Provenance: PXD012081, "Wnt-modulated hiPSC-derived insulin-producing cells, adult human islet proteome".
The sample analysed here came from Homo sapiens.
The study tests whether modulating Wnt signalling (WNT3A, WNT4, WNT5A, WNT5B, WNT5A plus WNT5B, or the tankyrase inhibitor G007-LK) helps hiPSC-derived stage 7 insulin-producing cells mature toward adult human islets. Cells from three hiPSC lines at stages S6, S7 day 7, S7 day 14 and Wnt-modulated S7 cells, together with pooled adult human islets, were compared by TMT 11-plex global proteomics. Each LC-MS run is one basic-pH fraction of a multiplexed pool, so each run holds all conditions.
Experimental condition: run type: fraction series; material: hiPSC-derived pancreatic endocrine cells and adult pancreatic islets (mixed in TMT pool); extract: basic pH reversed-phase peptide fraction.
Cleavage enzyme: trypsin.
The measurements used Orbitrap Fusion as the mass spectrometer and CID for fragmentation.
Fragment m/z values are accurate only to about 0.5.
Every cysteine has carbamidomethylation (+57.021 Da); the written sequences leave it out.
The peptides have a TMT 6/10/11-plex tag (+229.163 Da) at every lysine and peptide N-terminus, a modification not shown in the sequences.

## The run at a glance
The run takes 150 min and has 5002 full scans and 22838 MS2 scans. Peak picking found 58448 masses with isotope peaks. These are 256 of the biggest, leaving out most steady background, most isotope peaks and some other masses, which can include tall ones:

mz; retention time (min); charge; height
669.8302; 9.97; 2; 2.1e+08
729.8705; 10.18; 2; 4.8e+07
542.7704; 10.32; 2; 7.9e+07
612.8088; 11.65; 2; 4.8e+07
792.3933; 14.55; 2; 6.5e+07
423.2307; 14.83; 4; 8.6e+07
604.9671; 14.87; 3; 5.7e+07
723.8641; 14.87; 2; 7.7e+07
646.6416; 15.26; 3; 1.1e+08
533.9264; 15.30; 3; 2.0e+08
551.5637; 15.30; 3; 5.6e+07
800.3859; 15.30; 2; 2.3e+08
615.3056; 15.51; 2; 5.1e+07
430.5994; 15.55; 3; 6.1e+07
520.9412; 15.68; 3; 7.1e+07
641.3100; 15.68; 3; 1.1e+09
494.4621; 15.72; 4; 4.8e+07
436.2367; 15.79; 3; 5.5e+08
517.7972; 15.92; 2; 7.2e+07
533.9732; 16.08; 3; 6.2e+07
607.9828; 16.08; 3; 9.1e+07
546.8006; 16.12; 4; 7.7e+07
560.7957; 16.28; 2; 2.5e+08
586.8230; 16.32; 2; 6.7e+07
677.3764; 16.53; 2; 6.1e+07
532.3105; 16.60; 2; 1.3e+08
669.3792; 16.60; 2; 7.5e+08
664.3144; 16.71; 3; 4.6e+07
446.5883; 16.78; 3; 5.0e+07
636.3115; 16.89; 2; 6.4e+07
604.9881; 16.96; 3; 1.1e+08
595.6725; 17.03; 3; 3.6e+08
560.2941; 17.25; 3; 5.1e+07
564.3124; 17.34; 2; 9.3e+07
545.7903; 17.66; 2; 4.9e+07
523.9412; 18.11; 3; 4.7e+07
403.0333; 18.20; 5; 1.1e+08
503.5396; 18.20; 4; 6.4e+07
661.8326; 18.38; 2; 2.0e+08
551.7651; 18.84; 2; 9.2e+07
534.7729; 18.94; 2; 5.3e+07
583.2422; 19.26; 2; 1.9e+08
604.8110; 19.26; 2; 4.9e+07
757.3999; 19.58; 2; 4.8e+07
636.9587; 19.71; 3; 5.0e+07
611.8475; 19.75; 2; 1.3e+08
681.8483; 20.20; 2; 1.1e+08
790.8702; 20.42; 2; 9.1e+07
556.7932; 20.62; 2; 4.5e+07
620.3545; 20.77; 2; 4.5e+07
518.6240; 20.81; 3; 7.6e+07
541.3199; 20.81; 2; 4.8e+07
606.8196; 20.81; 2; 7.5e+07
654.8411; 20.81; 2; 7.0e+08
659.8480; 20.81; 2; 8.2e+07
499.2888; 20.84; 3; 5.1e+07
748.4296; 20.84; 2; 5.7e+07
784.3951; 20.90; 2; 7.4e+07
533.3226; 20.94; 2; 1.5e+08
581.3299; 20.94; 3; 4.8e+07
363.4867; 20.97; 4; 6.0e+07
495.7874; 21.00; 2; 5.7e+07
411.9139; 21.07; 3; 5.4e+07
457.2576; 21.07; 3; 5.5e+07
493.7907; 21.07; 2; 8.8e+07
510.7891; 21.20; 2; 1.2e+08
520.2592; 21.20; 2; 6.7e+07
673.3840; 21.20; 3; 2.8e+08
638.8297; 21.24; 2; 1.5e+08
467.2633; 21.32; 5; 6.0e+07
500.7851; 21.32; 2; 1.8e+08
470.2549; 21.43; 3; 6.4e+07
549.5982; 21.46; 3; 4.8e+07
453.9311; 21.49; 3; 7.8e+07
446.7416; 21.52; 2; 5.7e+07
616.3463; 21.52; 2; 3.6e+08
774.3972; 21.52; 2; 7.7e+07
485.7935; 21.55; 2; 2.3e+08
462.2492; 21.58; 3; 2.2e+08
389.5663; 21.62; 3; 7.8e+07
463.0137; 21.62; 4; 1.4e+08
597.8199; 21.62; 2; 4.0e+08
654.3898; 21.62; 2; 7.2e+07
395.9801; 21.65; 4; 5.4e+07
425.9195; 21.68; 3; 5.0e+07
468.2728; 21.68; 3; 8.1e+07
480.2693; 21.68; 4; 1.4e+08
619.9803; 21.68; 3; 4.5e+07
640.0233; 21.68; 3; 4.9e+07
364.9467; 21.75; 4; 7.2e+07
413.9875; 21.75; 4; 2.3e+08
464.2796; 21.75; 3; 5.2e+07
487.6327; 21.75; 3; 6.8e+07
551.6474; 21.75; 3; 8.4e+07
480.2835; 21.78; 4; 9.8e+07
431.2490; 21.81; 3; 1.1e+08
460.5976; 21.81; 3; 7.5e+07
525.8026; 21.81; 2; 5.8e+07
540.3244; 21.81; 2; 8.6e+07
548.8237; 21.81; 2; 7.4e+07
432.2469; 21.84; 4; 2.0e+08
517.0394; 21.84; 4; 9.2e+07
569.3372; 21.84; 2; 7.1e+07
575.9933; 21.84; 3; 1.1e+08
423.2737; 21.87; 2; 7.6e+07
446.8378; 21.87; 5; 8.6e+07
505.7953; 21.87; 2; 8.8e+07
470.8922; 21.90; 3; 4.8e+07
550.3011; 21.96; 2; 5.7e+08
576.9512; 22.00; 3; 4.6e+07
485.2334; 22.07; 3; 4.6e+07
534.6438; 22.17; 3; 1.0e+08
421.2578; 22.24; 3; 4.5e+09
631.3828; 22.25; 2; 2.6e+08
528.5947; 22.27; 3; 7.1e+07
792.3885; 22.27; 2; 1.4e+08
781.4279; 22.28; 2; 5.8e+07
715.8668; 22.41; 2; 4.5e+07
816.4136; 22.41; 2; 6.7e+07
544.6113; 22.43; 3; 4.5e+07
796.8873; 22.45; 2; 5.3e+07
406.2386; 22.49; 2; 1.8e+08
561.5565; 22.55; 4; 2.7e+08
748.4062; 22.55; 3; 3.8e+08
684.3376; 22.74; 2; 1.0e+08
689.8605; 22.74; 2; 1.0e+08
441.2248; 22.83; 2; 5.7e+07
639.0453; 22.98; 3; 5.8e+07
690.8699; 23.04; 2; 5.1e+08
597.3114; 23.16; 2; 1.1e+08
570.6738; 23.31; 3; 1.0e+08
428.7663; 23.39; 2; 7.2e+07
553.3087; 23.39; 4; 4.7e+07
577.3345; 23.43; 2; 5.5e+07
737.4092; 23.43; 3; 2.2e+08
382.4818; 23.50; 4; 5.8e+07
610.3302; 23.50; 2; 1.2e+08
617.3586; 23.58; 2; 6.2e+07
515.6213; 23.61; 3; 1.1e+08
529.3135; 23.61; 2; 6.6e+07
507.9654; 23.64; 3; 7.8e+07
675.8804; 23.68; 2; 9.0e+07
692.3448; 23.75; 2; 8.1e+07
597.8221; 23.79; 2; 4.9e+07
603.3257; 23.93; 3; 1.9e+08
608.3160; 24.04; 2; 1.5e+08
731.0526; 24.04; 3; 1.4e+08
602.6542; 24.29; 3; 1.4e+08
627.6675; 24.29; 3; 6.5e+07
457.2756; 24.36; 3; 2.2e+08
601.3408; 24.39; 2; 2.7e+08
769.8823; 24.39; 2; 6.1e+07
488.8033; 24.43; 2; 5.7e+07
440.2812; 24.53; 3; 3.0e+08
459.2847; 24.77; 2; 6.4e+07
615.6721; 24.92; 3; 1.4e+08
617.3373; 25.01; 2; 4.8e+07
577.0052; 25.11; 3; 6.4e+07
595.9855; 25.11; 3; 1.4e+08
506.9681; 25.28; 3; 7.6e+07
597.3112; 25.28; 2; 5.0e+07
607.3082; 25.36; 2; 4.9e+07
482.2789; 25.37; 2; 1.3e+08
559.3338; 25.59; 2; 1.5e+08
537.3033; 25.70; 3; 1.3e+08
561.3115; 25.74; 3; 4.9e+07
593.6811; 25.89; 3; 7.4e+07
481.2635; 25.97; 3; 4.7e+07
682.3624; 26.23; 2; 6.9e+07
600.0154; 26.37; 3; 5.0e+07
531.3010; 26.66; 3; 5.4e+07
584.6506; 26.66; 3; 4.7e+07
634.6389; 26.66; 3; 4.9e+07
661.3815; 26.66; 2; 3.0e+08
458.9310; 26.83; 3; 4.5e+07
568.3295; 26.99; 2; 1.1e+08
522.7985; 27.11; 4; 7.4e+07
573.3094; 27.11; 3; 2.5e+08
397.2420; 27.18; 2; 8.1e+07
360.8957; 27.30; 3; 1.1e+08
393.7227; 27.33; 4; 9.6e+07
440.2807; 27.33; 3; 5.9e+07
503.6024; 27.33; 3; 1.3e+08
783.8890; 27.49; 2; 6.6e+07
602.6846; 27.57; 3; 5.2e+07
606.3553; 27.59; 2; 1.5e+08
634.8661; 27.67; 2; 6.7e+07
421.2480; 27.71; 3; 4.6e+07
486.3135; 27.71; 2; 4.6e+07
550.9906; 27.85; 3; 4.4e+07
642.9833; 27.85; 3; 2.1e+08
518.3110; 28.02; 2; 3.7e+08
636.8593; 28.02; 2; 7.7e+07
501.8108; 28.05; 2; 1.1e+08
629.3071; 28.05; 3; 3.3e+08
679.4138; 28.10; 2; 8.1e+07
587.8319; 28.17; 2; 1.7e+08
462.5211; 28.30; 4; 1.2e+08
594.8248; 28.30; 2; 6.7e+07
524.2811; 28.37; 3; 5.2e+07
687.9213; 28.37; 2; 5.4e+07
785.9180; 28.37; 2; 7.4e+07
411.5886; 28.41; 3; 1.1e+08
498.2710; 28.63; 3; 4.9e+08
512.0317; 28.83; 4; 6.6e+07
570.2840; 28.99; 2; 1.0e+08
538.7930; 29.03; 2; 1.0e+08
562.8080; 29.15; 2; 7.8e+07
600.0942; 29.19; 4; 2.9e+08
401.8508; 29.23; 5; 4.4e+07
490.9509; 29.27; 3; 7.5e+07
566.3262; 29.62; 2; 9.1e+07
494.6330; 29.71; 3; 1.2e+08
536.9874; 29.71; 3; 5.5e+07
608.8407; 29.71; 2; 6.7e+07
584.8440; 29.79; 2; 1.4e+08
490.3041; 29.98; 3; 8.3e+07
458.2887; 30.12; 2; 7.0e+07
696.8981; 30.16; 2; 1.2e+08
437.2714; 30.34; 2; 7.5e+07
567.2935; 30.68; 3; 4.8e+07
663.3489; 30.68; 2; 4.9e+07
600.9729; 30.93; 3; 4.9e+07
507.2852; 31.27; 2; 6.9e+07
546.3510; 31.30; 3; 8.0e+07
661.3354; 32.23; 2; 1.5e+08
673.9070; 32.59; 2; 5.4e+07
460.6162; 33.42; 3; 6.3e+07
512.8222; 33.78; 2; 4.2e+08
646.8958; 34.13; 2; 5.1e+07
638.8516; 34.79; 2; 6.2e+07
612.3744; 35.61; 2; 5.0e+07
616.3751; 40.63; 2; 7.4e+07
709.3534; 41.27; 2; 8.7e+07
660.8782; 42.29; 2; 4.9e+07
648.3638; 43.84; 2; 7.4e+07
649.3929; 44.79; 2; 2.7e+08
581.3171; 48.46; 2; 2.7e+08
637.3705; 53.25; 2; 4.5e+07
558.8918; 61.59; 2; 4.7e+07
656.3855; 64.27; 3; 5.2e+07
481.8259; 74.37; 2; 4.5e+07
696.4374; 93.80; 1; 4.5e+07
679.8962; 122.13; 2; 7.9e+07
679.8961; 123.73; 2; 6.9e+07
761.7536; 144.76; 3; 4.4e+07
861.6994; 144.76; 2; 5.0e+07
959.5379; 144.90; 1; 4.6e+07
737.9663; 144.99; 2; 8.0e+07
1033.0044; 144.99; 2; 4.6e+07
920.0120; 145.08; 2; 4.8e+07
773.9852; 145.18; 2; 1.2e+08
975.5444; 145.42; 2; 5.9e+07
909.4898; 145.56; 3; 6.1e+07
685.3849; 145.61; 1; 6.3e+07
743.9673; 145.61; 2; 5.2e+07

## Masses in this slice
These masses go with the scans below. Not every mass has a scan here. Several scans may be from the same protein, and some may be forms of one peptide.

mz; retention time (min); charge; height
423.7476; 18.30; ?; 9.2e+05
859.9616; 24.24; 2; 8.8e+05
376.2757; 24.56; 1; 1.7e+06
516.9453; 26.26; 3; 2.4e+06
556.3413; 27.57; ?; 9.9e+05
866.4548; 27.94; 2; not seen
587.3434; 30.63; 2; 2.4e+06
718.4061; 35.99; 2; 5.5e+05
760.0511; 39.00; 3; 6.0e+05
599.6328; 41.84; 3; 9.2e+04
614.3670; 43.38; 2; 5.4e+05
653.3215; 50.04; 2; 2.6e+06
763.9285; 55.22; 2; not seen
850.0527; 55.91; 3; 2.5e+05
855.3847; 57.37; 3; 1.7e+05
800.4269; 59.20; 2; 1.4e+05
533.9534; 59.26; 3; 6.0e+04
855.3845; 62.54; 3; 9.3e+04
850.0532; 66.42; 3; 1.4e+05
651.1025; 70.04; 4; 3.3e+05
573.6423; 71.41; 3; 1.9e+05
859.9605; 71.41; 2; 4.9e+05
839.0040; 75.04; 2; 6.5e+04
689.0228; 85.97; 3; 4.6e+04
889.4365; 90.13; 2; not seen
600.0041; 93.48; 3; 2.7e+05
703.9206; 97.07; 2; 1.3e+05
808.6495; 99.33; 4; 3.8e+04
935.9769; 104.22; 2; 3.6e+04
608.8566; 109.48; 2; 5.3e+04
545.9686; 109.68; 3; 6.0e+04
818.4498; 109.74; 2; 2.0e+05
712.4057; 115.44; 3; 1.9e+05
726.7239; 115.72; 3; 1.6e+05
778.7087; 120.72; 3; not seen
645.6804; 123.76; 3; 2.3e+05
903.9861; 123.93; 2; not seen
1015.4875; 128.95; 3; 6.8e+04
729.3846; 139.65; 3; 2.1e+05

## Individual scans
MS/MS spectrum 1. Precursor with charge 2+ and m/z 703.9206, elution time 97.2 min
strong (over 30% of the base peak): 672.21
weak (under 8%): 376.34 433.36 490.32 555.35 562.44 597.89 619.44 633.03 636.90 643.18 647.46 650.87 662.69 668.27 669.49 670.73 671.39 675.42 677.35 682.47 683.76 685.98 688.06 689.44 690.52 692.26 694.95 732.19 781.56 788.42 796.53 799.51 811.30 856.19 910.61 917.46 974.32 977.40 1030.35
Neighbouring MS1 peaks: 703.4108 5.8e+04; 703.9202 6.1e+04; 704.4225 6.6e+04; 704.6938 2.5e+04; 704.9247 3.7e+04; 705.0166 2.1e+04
Leading candidate: M(+15.99)LEILEGK, 90%
Explained peaks:
433.36  y2
490.32  b2
675.42  y4
694.95  prec-H2O(2+)

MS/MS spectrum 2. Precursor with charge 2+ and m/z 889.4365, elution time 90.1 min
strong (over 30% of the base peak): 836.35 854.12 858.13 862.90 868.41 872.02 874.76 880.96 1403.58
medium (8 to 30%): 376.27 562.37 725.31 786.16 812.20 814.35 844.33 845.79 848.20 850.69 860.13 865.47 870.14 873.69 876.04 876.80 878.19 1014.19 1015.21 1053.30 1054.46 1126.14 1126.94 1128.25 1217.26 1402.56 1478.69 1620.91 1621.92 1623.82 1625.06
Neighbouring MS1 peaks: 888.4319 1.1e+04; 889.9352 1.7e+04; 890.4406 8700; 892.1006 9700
Leading candidate: ANFYCELCDK, 90%
Explained peaks:
376.27  y1
562.37  b3
725.31  b4
868.41  b5-NH3
1053.30  y6
1054.46  y6 isotope
1402.56  b9

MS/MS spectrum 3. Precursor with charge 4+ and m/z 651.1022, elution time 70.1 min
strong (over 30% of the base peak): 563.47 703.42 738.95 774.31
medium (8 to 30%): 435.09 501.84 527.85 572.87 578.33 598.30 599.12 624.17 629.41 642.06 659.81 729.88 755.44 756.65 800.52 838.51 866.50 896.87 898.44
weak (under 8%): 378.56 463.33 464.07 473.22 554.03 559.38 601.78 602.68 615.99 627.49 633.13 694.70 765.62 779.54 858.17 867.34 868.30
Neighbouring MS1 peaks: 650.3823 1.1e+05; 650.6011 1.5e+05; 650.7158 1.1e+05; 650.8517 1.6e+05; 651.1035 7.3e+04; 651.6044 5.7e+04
Leading candidate: LQGVGALGQAASDN(+0.98)SGPEDAKR selected as M+1, 50% or LQGVGALGQAASDNSGPEDAKR selected as M+2, 40%
The extra dalton could be deamidation or an isotope peak.
Explained peaks (first sequence):
598.30  b11(2+)
627.49  b4
642.06  b12(2+)
659.81  y10(2+)
703.42  y11(2+)
729.88  y12-H2O(2+)
738.95  y12(2+)
755.44  b6
774.31  y13(2+)
800.52  b15(2+)
838.51  y14(2+)

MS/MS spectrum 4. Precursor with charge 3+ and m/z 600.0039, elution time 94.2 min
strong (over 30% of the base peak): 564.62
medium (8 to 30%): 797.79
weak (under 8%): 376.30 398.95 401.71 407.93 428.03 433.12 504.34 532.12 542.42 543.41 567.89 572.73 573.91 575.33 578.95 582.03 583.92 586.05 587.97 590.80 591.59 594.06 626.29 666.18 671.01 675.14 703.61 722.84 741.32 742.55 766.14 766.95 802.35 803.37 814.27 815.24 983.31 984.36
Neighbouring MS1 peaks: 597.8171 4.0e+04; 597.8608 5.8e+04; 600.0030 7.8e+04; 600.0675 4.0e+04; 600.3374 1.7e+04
Leading candidate: none found

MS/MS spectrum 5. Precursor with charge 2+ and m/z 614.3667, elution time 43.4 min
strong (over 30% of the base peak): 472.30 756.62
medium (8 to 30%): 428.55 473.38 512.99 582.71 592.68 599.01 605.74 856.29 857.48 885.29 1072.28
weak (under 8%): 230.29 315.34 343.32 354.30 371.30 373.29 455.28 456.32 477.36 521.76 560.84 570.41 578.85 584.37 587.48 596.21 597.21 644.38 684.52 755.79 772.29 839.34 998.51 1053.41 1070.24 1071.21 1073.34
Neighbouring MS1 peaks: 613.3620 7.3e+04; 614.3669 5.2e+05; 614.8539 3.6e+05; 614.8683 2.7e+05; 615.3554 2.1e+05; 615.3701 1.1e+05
Leading candidate: LLQGDTPVR, 99%
Explained peaks:
315.34  a1
343.32  b1
354.30  y3-NH3
371.30  y3
428.55  a2
455.28  y4-NH3
456.32  b2
472.30  y4
473.38  y4 isotope
570.41  y5-NH3
584.37  b3
587.48  y5
644.38  y6
756.62  b5
772.29  y7
839.34  b6-H2O
857.48  b6
885.29  y8
1053.41  b8

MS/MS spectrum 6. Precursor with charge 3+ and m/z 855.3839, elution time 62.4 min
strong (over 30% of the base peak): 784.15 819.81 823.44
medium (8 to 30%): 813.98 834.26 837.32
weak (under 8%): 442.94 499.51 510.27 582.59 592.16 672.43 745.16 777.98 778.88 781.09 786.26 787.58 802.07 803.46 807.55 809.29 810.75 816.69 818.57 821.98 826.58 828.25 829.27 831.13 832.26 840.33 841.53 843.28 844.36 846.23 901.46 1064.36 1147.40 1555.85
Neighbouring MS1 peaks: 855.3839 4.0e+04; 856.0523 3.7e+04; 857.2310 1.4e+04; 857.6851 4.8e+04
Leading candidate: EVTINPDTTCGNDW(+31.99)VCEHR, 35%
Explained peaks:
672.43  b4
784.15  y12(2+)
786.26  b5
823.44  b13(2+)
901.46  y6-NH3
1147.40  y8

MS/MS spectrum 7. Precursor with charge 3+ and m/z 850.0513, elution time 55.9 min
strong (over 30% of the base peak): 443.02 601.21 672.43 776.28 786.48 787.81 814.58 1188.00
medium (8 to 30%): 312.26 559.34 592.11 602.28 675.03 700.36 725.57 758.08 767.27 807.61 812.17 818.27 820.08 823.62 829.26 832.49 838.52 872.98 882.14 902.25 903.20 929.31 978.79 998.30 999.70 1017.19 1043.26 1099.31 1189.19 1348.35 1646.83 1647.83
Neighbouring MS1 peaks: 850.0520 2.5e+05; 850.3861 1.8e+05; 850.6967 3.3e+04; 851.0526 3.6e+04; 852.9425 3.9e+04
Leading candidate: EVTINPDTTCGNDW(+15.99)VCEHR, 90%
Explained peaks:
312.26  y2
559.34  b3
601.21  y4
602.28  y4 isotope
672.43  b4
675.03  y10(2+)
700.36  y5
725.57  y11(2+)
767.27  y12-NH3(2+) or y12-H2O(2+)
776.28  y12(2+)
786.48  b5
872.98  y14-H2O(2+)
882.14  y14(2+)
902.25  y6
903.20  y6 isotope
998.30  b7
1017.19  y7
1099.31  b8
1188.00  b18(2+)
1348.35  y10
1646.83  b13
1647.83  b13 isotope

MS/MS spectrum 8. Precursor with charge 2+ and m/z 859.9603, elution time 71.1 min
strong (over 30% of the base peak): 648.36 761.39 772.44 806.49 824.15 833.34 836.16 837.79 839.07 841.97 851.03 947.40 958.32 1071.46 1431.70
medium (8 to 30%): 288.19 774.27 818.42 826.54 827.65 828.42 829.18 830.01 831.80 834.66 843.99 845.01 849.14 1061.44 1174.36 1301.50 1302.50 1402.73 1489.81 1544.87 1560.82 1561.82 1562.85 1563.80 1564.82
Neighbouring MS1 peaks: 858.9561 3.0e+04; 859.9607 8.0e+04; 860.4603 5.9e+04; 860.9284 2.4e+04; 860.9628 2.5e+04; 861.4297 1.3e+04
Leading candidate: STTELGENLQELR, 99%
Explained peaks:
288.19  y2
648.36  b4
761.39  b5
772.44  y6
818.42  b6
851.03  prec-H2O(2+)
947.40  b7
958.32  y8
1061.44  b8
1071.46  y9
1174.36  b9
1301.50  y11
1302.50  b10
1402.73  y12
1431.70  b11
1544.87  b12

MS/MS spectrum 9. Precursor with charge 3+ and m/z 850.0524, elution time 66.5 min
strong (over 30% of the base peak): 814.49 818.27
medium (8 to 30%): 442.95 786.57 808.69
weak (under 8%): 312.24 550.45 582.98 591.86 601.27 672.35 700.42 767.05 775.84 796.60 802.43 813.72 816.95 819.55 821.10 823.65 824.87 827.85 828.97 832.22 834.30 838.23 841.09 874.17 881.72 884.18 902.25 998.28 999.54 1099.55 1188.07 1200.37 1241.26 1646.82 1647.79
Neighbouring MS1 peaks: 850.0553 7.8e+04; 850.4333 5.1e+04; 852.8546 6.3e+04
The same precursor as scan 7, but 11 min later. Shared peaks include that scan's b5, b8, b13, y2, y4, y6, y12(2+) and y14(2+).
Leading candidate: EVTINPDTTCGNDW(+15.99)VCEHR, 90%
Explained peaks:
312.24  y2
591.86  b9-H2O(2+)
601.27  y4
672.35  b4
775.84  y12(2+)
786.57  b5
814.49  b13-H2O(2+)
881.72  y14(2+)
902.25  y6
999.54  y7-H2O
1099.55  b8
1646.82  b13
1647.79  b13 isotope

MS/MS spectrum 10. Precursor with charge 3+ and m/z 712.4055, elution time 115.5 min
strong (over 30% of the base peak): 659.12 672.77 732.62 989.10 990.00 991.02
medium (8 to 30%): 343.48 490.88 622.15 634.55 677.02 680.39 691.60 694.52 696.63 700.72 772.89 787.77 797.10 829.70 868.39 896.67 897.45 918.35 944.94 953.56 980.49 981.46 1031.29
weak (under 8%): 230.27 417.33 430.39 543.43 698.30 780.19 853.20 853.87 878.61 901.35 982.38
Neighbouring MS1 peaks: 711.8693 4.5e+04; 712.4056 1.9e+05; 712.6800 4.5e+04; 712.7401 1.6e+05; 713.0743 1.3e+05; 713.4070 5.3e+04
Leading candidate: LSLEPVYWNSANKR, 99%
Explained peaks:
430.39  b2
543.43  b3
634.55  y8(2+)
700.72  b10-H2O(2+)
732.62  y10(2+)
787.77  y11-H2O(2+)
797.10  y11(2+)
853.20  y12(2+)
868.39  b6
897.45  y13(2+)
901.35  y6-NH3
918.35  y6
981.46  b13(2+)
1031.29  b7

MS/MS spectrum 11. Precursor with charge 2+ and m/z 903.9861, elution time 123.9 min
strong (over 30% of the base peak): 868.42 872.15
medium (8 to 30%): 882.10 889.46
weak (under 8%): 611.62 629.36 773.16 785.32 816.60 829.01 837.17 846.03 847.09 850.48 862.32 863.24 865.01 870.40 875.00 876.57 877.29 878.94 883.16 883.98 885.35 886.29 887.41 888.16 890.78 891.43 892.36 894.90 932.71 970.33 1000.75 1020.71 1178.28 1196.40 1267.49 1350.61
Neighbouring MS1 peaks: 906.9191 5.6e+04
Leading candidate: YM(+15.99)APEVLEGAVNLR, 90%
Explained peaks:
629.36  y6
837.17  b5
894.90  prec-H2O(2+)
970.33  y9
1196.40  y11
1267.49  y12

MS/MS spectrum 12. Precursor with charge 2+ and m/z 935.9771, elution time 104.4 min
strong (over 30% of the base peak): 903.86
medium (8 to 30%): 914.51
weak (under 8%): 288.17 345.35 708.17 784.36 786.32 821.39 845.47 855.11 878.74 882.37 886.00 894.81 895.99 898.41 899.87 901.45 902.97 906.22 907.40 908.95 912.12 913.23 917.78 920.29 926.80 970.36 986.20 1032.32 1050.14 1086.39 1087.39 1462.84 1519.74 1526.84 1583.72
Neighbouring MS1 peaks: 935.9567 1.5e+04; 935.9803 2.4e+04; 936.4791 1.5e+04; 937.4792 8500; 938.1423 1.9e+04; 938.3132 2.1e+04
Leading candidate: DYSLIM(+15.99)QTLQEER, 45% or DGAPSPMMPNEARLR, 25%
More than one sequence is compatible with the scan.
Explained peaks (first sequence):
821.39  b5
903.86  y7
926.80  prec-H2O(2+)

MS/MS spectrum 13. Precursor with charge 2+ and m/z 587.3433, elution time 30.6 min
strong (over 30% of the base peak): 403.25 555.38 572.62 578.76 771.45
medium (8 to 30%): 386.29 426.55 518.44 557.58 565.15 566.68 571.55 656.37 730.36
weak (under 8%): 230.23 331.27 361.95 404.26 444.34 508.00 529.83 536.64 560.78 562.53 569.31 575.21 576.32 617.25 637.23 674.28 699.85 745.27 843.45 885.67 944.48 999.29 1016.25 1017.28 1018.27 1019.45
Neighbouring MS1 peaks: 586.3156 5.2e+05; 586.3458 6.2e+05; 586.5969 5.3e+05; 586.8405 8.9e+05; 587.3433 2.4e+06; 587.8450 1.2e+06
Leading candidate: TLLVN(+0.98)NNR, 99%
Explained peaks:
331.27  b1
386.29  y3-NH3
403.25  y3
404.26  y3 isotope
444.34  b2
518.44  y4
557.58  b3
578.76  prec-H2O(2+)
617.25  y5
656.37  b4
730.36  y6
771.45  b5
843.45  y7
885.67  b6

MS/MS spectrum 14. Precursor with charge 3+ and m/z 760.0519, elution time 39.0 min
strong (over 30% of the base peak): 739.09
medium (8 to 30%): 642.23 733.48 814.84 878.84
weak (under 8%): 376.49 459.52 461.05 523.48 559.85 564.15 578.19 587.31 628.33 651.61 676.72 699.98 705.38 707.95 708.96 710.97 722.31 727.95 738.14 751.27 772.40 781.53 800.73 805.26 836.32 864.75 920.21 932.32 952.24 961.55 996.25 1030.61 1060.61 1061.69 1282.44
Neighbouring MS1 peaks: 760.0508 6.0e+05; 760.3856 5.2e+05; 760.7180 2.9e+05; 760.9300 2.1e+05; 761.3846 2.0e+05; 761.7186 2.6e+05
Leading candidate: RLEYESFQCGQQM(+15.99)K, 99%
Explained peaks:
376.49  y1
523.48  y2
628.33  b3
642.23  b8(2+)
651.61  y3
814.84  b11(2+)
878.84  b12(2+)
952.24  b13(2+)

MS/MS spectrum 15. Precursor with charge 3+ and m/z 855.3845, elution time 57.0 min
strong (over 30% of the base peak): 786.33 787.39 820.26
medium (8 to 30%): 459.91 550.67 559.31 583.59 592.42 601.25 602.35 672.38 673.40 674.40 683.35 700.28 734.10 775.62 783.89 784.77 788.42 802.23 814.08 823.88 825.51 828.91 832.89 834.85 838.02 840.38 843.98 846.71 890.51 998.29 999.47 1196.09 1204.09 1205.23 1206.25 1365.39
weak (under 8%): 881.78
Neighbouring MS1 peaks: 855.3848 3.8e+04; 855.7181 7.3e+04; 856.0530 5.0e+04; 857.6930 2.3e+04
Leading candidate: EVTINPDTTCGNDW(+31.99)VCEHR, 40%
Explained peaks:
559.31  b3
601.25  y4
672.38  b4
673.40  b4 isotope
700.28  y5
783.89  y12(2+)
786.33  b5
787.39  b5 isotope
823.88  b13(2+)
881.78  y14-NH3(2+)
998.29  b7

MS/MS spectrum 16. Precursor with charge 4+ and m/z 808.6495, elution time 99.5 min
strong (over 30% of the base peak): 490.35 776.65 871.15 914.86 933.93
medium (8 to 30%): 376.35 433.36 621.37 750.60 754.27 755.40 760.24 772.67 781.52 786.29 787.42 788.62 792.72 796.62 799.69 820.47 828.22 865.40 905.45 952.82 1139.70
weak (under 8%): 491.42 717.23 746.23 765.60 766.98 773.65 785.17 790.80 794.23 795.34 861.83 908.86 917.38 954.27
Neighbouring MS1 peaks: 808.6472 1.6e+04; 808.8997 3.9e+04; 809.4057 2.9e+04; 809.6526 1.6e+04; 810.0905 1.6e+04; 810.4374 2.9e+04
Leading candidate: SNQLFN(+0.98)GHGGHIM(+15.99)PPTQSQFGEMGGK, 70% or SN(+0.98)QLFNGHGGHIM(+15.99)PPTQSQFGEMGGK, 10%
Same sequence; the site is what is uncertain.
Explained peaks (first sequence):
376.35  y1
433.36  y2
490.35  y3
491.42  y3 isotope
621.37  y4
750.60  y5
760.24  b19(3+)
766.98  y20(3+)
820.47  b13(2+)
828.22  b21(3+)
914.86  b23(3+)
933.93  b24(3+)
952.82  b25(3+)
1139.70  b19(2+)

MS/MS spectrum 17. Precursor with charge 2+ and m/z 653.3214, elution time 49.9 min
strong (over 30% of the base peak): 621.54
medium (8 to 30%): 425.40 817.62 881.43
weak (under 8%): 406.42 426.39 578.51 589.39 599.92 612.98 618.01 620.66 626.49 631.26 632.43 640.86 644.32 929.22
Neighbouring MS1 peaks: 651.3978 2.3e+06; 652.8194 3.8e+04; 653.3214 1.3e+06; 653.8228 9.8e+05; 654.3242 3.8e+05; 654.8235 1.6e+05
Leading candidate: M(+15.99)FEIDYSR, 90%
Explained peaks:
425.40  y3
426.39  y3 isotope
644.32  prec-H2O(2+)
881.43  b5

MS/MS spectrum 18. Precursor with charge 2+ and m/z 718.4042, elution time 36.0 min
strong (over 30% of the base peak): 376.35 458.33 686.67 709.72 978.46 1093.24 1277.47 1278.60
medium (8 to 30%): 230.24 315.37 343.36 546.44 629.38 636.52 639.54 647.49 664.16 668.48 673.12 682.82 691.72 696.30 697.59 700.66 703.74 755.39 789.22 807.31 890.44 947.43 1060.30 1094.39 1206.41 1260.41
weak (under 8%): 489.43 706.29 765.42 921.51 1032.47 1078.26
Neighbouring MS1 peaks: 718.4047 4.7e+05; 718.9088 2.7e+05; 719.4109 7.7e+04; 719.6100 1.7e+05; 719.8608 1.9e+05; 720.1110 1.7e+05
Leading candidate: IN(+0.98)GNCTGIK, 99%
Explained peaks:
315.37  a1 or y4-H2O(2+)
343.36  b1
376.35  y1
458.33  b2
489.43  y2
546.44  y3
629.38  b4
647.49  y4
709.72  prec-H2O(2+)
890.44  b6
921.51  y6
947.43  b7
978.46  y7
1032.47  a8

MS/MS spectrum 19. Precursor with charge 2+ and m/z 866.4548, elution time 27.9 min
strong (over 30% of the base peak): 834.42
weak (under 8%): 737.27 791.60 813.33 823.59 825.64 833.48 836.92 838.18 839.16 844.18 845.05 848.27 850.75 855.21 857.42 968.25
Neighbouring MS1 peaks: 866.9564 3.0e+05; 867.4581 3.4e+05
Leading candidate: QQAANLIQEM(+15.99)GQR, 60%
Explained peaks:
857.42  prec-H2O(2+)

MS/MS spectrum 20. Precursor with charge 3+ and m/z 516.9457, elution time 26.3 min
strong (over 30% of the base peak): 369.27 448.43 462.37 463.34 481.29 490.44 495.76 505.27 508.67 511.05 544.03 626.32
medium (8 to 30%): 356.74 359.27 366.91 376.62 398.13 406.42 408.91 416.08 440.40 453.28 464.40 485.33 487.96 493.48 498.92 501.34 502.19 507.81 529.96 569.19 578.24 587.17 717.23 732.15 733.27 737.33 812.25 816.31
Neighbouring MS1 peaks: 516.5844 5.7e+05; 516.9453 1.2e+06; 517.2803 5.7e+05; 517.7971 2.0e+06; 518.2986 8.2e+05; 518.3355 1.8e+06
Leading candidate: GHSPEWYSK, 98%
Explained peaks:
359.27  y1-NH3
369.27  b5(2+)
462.37  b6(2+)
544.03  b7(2+)
587.17  b8(2+)
626.32  y3
737.33  b5
812.25  y4

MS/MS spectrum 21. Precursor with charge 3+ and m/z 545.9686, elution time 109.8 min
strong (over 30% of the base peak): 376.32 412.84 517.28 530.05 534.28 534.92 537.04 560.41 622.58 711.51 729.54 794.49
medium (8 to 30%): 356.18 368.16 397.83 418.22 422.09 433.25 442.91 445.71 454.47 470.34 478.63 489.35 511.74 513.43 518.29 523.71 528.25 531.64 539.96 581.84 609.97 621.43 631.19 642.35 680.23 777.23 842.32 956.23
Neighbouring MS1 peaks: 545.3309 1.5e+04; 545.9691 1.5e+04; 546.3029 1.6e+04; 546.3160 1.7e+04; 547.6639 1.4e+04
Leading candidate: LADISINYVNER, 99%
Explained peaks:
397.83  y6(2+)
412.84  b6-H2O(2+)
418.22  y3
422.09  b6(2+)
454.47  y7(2+)
517.28  y4
518.29  y4 isotope
560.41  b8(2+)
609.97  b9(2+)
642.35  b4
680.23  y5
711.51  b5-H2O
729.54  b5
794.49  y6

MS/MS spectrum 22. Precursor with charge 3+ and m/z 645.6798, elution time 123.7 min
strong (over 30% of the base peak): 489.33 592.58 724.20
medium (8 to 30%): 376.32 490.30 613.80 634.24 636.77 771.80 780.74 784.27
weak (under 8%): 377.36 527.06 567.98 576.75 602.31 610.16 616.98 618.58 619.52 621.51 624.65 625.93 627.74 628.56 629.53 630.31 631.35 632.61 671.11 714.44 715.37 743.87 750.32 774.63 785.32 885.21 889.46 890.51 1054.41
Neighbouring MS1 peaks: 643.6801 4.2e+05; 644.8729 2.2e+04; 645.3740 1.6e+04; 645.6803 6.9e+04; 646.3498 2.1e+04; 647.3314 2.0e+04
Leading candidate: DYYLTGDQNFLK, 99%
Explained peaks:
376.32  y1
377.36  y1 isotope
489.33  y2
490.30  y2 isotope
714.44  y10(2+)
724.20  b10(2+)
750.32  y4
771.80  b11-H2O(2+) or b11-NH3(2+)
780.74  b11(2+)
784.27  b4
785.32  b4 isotope

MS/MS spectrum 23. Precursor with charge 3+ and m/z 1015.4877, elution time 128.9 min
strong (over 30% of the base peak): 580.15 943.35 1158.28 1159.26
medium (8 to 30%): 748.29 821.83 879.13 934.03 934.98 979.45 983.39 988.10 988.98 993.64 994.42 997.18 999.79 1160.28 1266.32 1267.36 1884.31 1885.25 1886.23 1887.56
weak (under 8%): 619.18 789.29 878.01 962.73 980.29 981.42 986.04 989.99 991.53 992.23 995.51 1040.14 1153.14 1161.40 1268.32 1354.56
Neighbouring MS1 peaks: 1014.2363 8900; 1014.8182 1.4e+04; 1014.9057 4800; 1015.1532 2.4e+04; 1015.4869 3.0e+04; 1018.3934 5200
Leading candidate: none found

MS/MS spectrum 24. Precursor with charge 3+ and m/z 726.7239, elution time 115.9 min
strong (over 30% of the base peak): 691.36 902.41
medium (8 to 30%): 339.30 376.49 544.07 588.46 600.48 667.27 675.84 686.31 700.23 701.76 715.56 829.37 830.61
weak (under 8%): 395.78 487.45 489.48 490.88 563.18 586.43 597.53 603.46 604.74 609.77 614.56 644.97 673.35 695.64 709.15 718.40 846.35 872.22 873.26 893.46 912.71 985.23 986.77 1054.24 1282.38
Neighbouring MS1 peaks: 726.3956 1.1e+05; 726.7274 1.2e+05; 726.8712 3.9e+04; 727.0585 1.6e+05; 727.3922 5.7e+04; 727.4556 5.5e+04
Leading candidate: LM(+15.99)PELPQYDQDNLK, 99%
Explained peaks:
376.49  y1
489.48  y2
563.18  y7(2+)
586.43  y3-NH3
600.48  b8-H2O(2+)
603.46  y3
667.27  b9(2+)
675.84  y9(2+)
718.40  y4
829.37  b5
846.35  y5
902.41  b13(2+)

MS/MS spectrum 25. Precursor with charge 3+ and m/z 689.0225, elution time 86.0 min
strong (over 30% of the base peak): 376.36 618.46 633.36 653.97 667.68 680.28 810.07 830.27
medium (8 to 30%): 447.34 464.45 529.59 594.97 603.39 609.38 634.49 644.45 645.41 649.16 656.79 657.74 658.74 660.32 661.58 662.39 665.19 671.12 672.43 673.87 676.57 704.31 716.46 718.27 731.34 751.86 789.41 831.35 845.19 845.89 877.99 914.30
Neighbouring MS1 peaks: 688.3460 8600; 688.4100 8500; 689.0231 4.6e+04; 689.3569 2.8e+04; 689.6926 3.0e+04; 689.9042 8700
Leading candidate: AM(+15.99)DPAVPNM(+15.99)MIDAAK, 85% or AM(+15.99)DPAVPNMM(+15.99)IDAAK, 10%
Same sequence; the site is what is uncertain.
Explained peaks (first sequence):
376.36  y1
447.34  y2
464.45  b7(2+)
594.97  b9(2+)
618.46  y9(2+)
633.36  y4
634.49  y4 isotope
660.32  b4 or b10(2+)
667.68  y10(2+)
731.34  b5
751.86  y12(2+)
830.27  b6
831.35  b6 isotope

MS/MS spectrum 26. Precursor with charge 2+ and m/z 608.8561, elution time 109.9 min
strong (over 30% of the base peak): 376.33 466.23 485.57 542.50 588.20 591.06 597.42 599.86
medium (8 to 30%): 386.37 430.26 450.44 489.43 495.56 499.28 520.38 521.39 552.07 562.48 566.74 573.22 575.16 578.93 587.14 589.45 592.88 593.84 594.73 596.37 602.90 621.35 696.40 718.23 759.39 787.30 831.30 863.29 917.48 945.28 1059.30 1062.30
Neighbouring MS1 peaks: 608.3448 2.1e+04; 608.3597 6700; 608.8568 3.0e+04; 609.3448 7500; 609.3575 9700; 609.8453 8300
Leading candidate: GVLPYWPR, 99%
Explained peaks:
386.37  b2
466.23  y7(2+)
499.28  b3
596.37  b4
599.86  prec-H2O(2+)
621.35  y4
718.23  y5
759.39  b5
831.30  y6
945.28  b6

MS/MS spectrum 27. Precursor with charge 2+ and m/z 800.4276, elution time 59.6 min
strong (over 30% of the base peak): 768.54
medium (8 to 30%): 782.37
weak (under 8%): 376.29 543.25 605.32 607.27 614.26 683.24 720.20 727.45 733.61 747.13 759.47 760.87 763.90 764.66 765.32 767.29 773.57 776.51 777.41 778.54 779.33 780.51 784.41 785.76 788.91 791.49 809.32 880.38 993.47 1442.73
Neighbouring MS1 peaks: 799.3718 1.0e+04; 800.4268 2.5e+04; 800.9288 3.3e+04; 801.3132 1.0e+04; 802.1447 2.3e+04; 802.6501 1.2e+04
Leading candidate: DM(+15.99)DIAGFTQK, 90%
Explained peaks:
376.29  y1
605.32  y3
607.27  b3
880.38  y6
993.47  y7

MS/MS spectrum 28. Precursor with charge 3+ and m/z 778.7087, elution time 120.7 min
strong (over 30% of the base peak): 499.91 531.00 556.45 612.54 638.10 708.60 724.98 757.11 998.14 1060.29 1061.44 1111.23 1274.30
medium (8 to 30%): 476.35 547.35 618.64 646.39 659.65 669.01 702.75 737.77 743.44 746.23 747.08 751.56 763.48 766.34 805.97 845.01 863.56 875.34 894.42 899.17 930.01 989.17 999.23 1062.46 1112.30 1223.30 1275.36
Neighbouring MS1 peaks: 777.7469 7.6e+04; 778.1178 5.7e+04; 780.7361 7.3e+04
Leading candidate: CYCADVIYPM(+15.99)AVVATAER, 90%
Explained peaks:
531.00  y10(2+)
612.54  y11(2+)
659.65  y12-H2O(2+)
669.01  y12(2+)
845.01  b12(2+)
894.42  b13(2+)
899.17  b5
930.01  b14(2+)
998.14  b6
999.23  b6 isotope
1060.29  y10
1061.44  y10 isotope
1111.23  b7
1112.30  b7 isotope
1223.30  y11
1274.30  b8
1275.36  b8 isotope

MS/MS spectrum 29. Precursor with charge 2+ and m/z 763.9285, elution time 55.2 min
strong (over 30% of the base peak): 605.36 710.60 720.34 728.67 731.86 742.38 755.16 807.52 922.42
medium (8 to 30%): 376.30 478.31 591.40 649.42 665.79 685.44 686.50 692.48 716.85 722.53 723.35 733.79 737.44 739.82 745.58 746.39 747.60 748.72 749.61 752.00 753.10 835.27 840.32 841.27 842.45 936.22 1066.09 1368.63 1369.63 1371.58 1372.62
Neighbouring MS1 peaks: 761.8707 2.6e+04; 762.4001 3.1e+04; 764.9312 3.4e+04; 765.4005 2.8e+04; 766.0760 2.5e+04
Leading candidate: TFLTN(+0.98)DQTK, 99%
Explained peaks:
376.30  y1
478.31  b2
591.40  b3
605.36  y3
692.48  b4
720.34  y4
755.16  prec-H2O(2+)
807.52  b5
835.27  y5
922.42  b6
936.22  y6

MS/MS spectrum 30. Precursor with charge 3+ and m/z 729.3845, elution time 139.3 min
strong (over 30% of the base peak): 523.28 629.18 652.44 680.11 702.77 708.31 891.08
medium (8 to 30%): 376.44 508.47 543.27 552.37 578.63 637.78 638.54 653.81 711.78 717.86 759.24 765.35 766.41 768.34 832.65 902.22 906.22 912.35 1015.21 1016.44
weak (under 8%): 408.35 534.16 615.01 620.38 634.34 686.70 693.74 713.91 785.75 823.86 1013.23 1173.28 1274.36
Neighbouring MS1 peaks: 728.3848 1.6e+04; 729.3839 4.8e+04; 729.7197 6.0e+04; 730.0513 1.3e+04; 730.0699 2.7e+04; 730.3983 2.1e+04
Leading candidate: SLGGNDELSATFLEM(+15.99)K, 99%
Explained peaks:
376.44  y1
508.47  b8(2+)
523.28  y2
629.18  b11-H2O(2+)
637.78  b11(2+)
652.44  y3
711.78  b12(2+)
765.35  y4
766.41  y4 isotope
768.34  b13(2+)
832.65  b14(2+)
902.22  b7
906.22  b15(2+)
912.35  y5
1013.23  y6
1015.21  b8
1173.28  b10
1274.36  b11

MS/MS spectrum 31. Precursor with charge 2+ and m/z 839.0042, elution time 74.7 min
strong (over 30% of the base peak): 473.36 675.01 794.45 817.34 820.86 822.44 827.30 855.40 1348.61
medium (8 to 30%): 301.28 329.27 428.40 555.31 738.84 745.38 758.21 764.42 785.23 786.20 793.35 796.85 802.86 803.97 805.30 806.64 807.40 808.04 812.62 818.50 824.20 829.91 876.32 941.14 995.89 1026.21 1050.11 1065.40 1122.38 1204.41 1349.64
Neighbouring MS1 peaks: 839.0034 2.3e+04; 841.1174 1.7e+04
Leading candidate: VPEGPIPPSTPK, 99%
Explained peaks:
301.28  a1
329.27  b1
428.40  y6(2+)
473.36  y2
555.31  b3
675.01  y11(2+)
758.21  y5
822.44  b6
829.91  prec-H2O(2+)
855.40  y6
1065.40  y8
1122.38  y9
1204.41  b10
1348.61  y11
1349.64  y11 isotope

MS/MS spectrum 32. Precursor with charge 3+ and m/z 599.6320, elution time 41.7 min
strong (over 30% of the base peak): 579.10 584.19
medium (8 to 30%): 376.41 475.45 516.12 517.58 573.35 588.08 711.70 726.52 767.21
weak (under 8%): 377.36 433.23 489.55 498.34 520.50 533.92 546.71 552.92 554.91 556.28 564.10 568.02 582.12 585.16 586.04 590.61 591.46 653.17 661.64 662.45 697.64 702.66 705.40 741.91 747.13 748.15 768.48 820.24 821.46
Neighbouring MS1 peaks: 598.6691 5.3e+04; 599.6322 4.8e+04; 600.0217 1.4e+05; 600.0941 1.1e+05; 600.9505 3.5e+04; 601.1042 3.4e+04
Leading candidate: M(+15.99)ETCPLDDDVK, 99%
Explained peaks:
376.41  y1
475.45  y2
516.12  y7(2+)
573.35  y3-NH3
579.10  a3
705.40  y4
711.70  b10(2+)
767.21  b4

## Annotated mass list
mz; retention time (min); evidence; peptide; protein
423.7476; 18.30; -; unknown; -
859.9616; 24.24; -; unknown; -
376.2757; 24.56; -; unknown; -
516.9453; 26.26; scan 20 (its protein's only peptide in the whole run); GHSPEWYSK; STARD13 (rests on one peptide)
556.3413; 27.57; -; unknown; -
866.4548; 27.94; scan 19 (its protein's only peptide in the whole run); QQAANLIQEM(+15.99)GQR (uncertain); CCNT2, if the peptide is right (rests on one peptide)
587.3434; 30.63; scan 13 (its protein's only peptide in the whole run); TLLVN(+0.98)NNR; SNRPA1 (rests on one peptide)
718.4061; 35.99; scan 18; IN(+0.98)GNCTGIK; AMY2A (or a close relative)
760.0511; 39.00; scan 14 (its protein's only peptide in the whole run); RLEYESFQCGQQM(+15.99)K; GOLM2 (rests on one peptide)
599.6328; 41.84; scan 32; M(+15.99)ETCPLDDDVK; UTRN
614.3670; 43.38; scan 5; LLQGDTPVR; POSTN
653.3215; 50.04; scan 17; M(+15.99)FEIDYSR; GLB1
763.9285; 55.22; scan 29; TFLTN(+0.98)DQTK; RANBP2 (or a close relative)
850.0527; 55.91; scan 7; EVTINPDTTCGNDW(+15.99)VCEHR; AMY2A (or a close relative)
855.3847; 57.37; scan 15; EVTINPDTTCGNDW(+31.99)VCEHR (only a guess); AMY2A (or a close relative), if the peptide is right
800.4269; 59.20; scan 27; DM(+15.99)DIAGFTQK; MYO18A
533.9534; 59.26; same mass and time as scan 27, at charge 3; DM(+15.99)DIAGFTQK; MYO18A
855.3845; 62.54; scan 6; EVTINPDTTCGNDW(+31.99)VCEHR (only a guess); AMY2A (or a close relative), if the peptide is right
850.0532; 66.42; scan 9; EVTINPDTTCGNDW(+15.99)VCEHR; AMY2A (or a close relative)
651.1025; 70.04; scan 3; LQGVGALGQAASDN(+0.98)SGPEDAKR selected as M+1 (uncertain); NOMO2 (or a close relative)
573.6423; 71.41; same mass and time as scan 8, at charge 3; STTELGENLQELR; UTRN
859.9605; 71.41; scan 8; STTELGENLQELR; UTRN
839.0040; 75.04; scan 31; VPEGPIPPSTPK; GLB1
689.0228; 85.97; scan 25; AM(+15.99)DPAVPNM(+15.99)MIDAAK (site uncertain); DIAPH1
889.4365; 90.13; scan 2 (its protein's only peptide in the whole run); ANFYCELCDK; ZNF804A (or a close relative) (rests on one peptide)
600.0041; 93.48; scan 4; unknown; -
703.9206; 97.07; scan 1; M(+15.99)LEILEGK; EIF4G2
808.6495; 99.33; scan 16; SNQLFN(+0.98)GHGGHIM(+15.99)PPTQSQFGEMGGK (uncertain); EIF4G2, if the peptide is right
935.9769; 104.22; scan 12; DYSLIM(+15.99)QTLQEER (only a guess); TMCC1, if the peptide is right
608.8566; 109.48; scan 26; GVLPYWPR; LTN1
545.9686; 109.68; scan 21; LADISINYVNER; LTN1
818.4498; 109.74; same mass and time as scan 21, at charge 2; LADISINYVNER; LTN1
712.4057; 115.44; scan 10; LSLEPVYWNSANKR; EFNB3
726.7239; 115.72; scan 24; LM(+15.99)PELPQYDQDNLK; LTN1
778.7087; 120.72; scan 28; CYCADVIYPM(+15.99)AVVATAER; RAE1
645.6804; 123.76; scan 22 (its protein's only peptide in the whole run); DYYLTGDQNFLK; GBA2 (rests on one peptide)
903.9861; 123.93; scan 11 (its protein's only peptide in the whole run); YM(+15.99)APEVLEGAVNLR; BMPR2 (rests on one peptide)
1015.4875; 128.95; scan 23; unknown; -
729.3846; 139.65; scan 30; SLGGNDELSATFLEM(+15.99)K; RANBP2 (or a close relative)

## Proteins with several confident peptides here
- Scans 7, 9 and 18: 2 peptides of Pancreatic alpha-amylase (AMY2A, P04746). These scans cover residues 384-402 and 473-481 of its 511 residues. Each could also come from a close relative. Scans 6 and 15 may belong here too.
- Scans 8 and 32: 2 peptides of Utrophin (UTRN, P46939). These scans cover residues 444-454 and 2111-2123 of its 3433 residues.
- Scans 17 and 31: 2 peptides of Beta-galactosidase (GLB1, P16278). These scans cover residues 31-38 and 360-371 of its 677 residues.
- Scans 21, 24 and 26: 3 peptides of E3 ubiquitin-protein ligase listerin (LTN1, O94822). These scans cover residues 101-108, 597-608 and 1408-1421 of its 1766 residues.
- Scans 29 and 30: 2 peptides of E3 SUMO-protein ligase RanBP2 (RANBP2, P49792). These scans cover residues 271-286 and 2182-2190 of its 3224 residues. Each could also come from a close relative.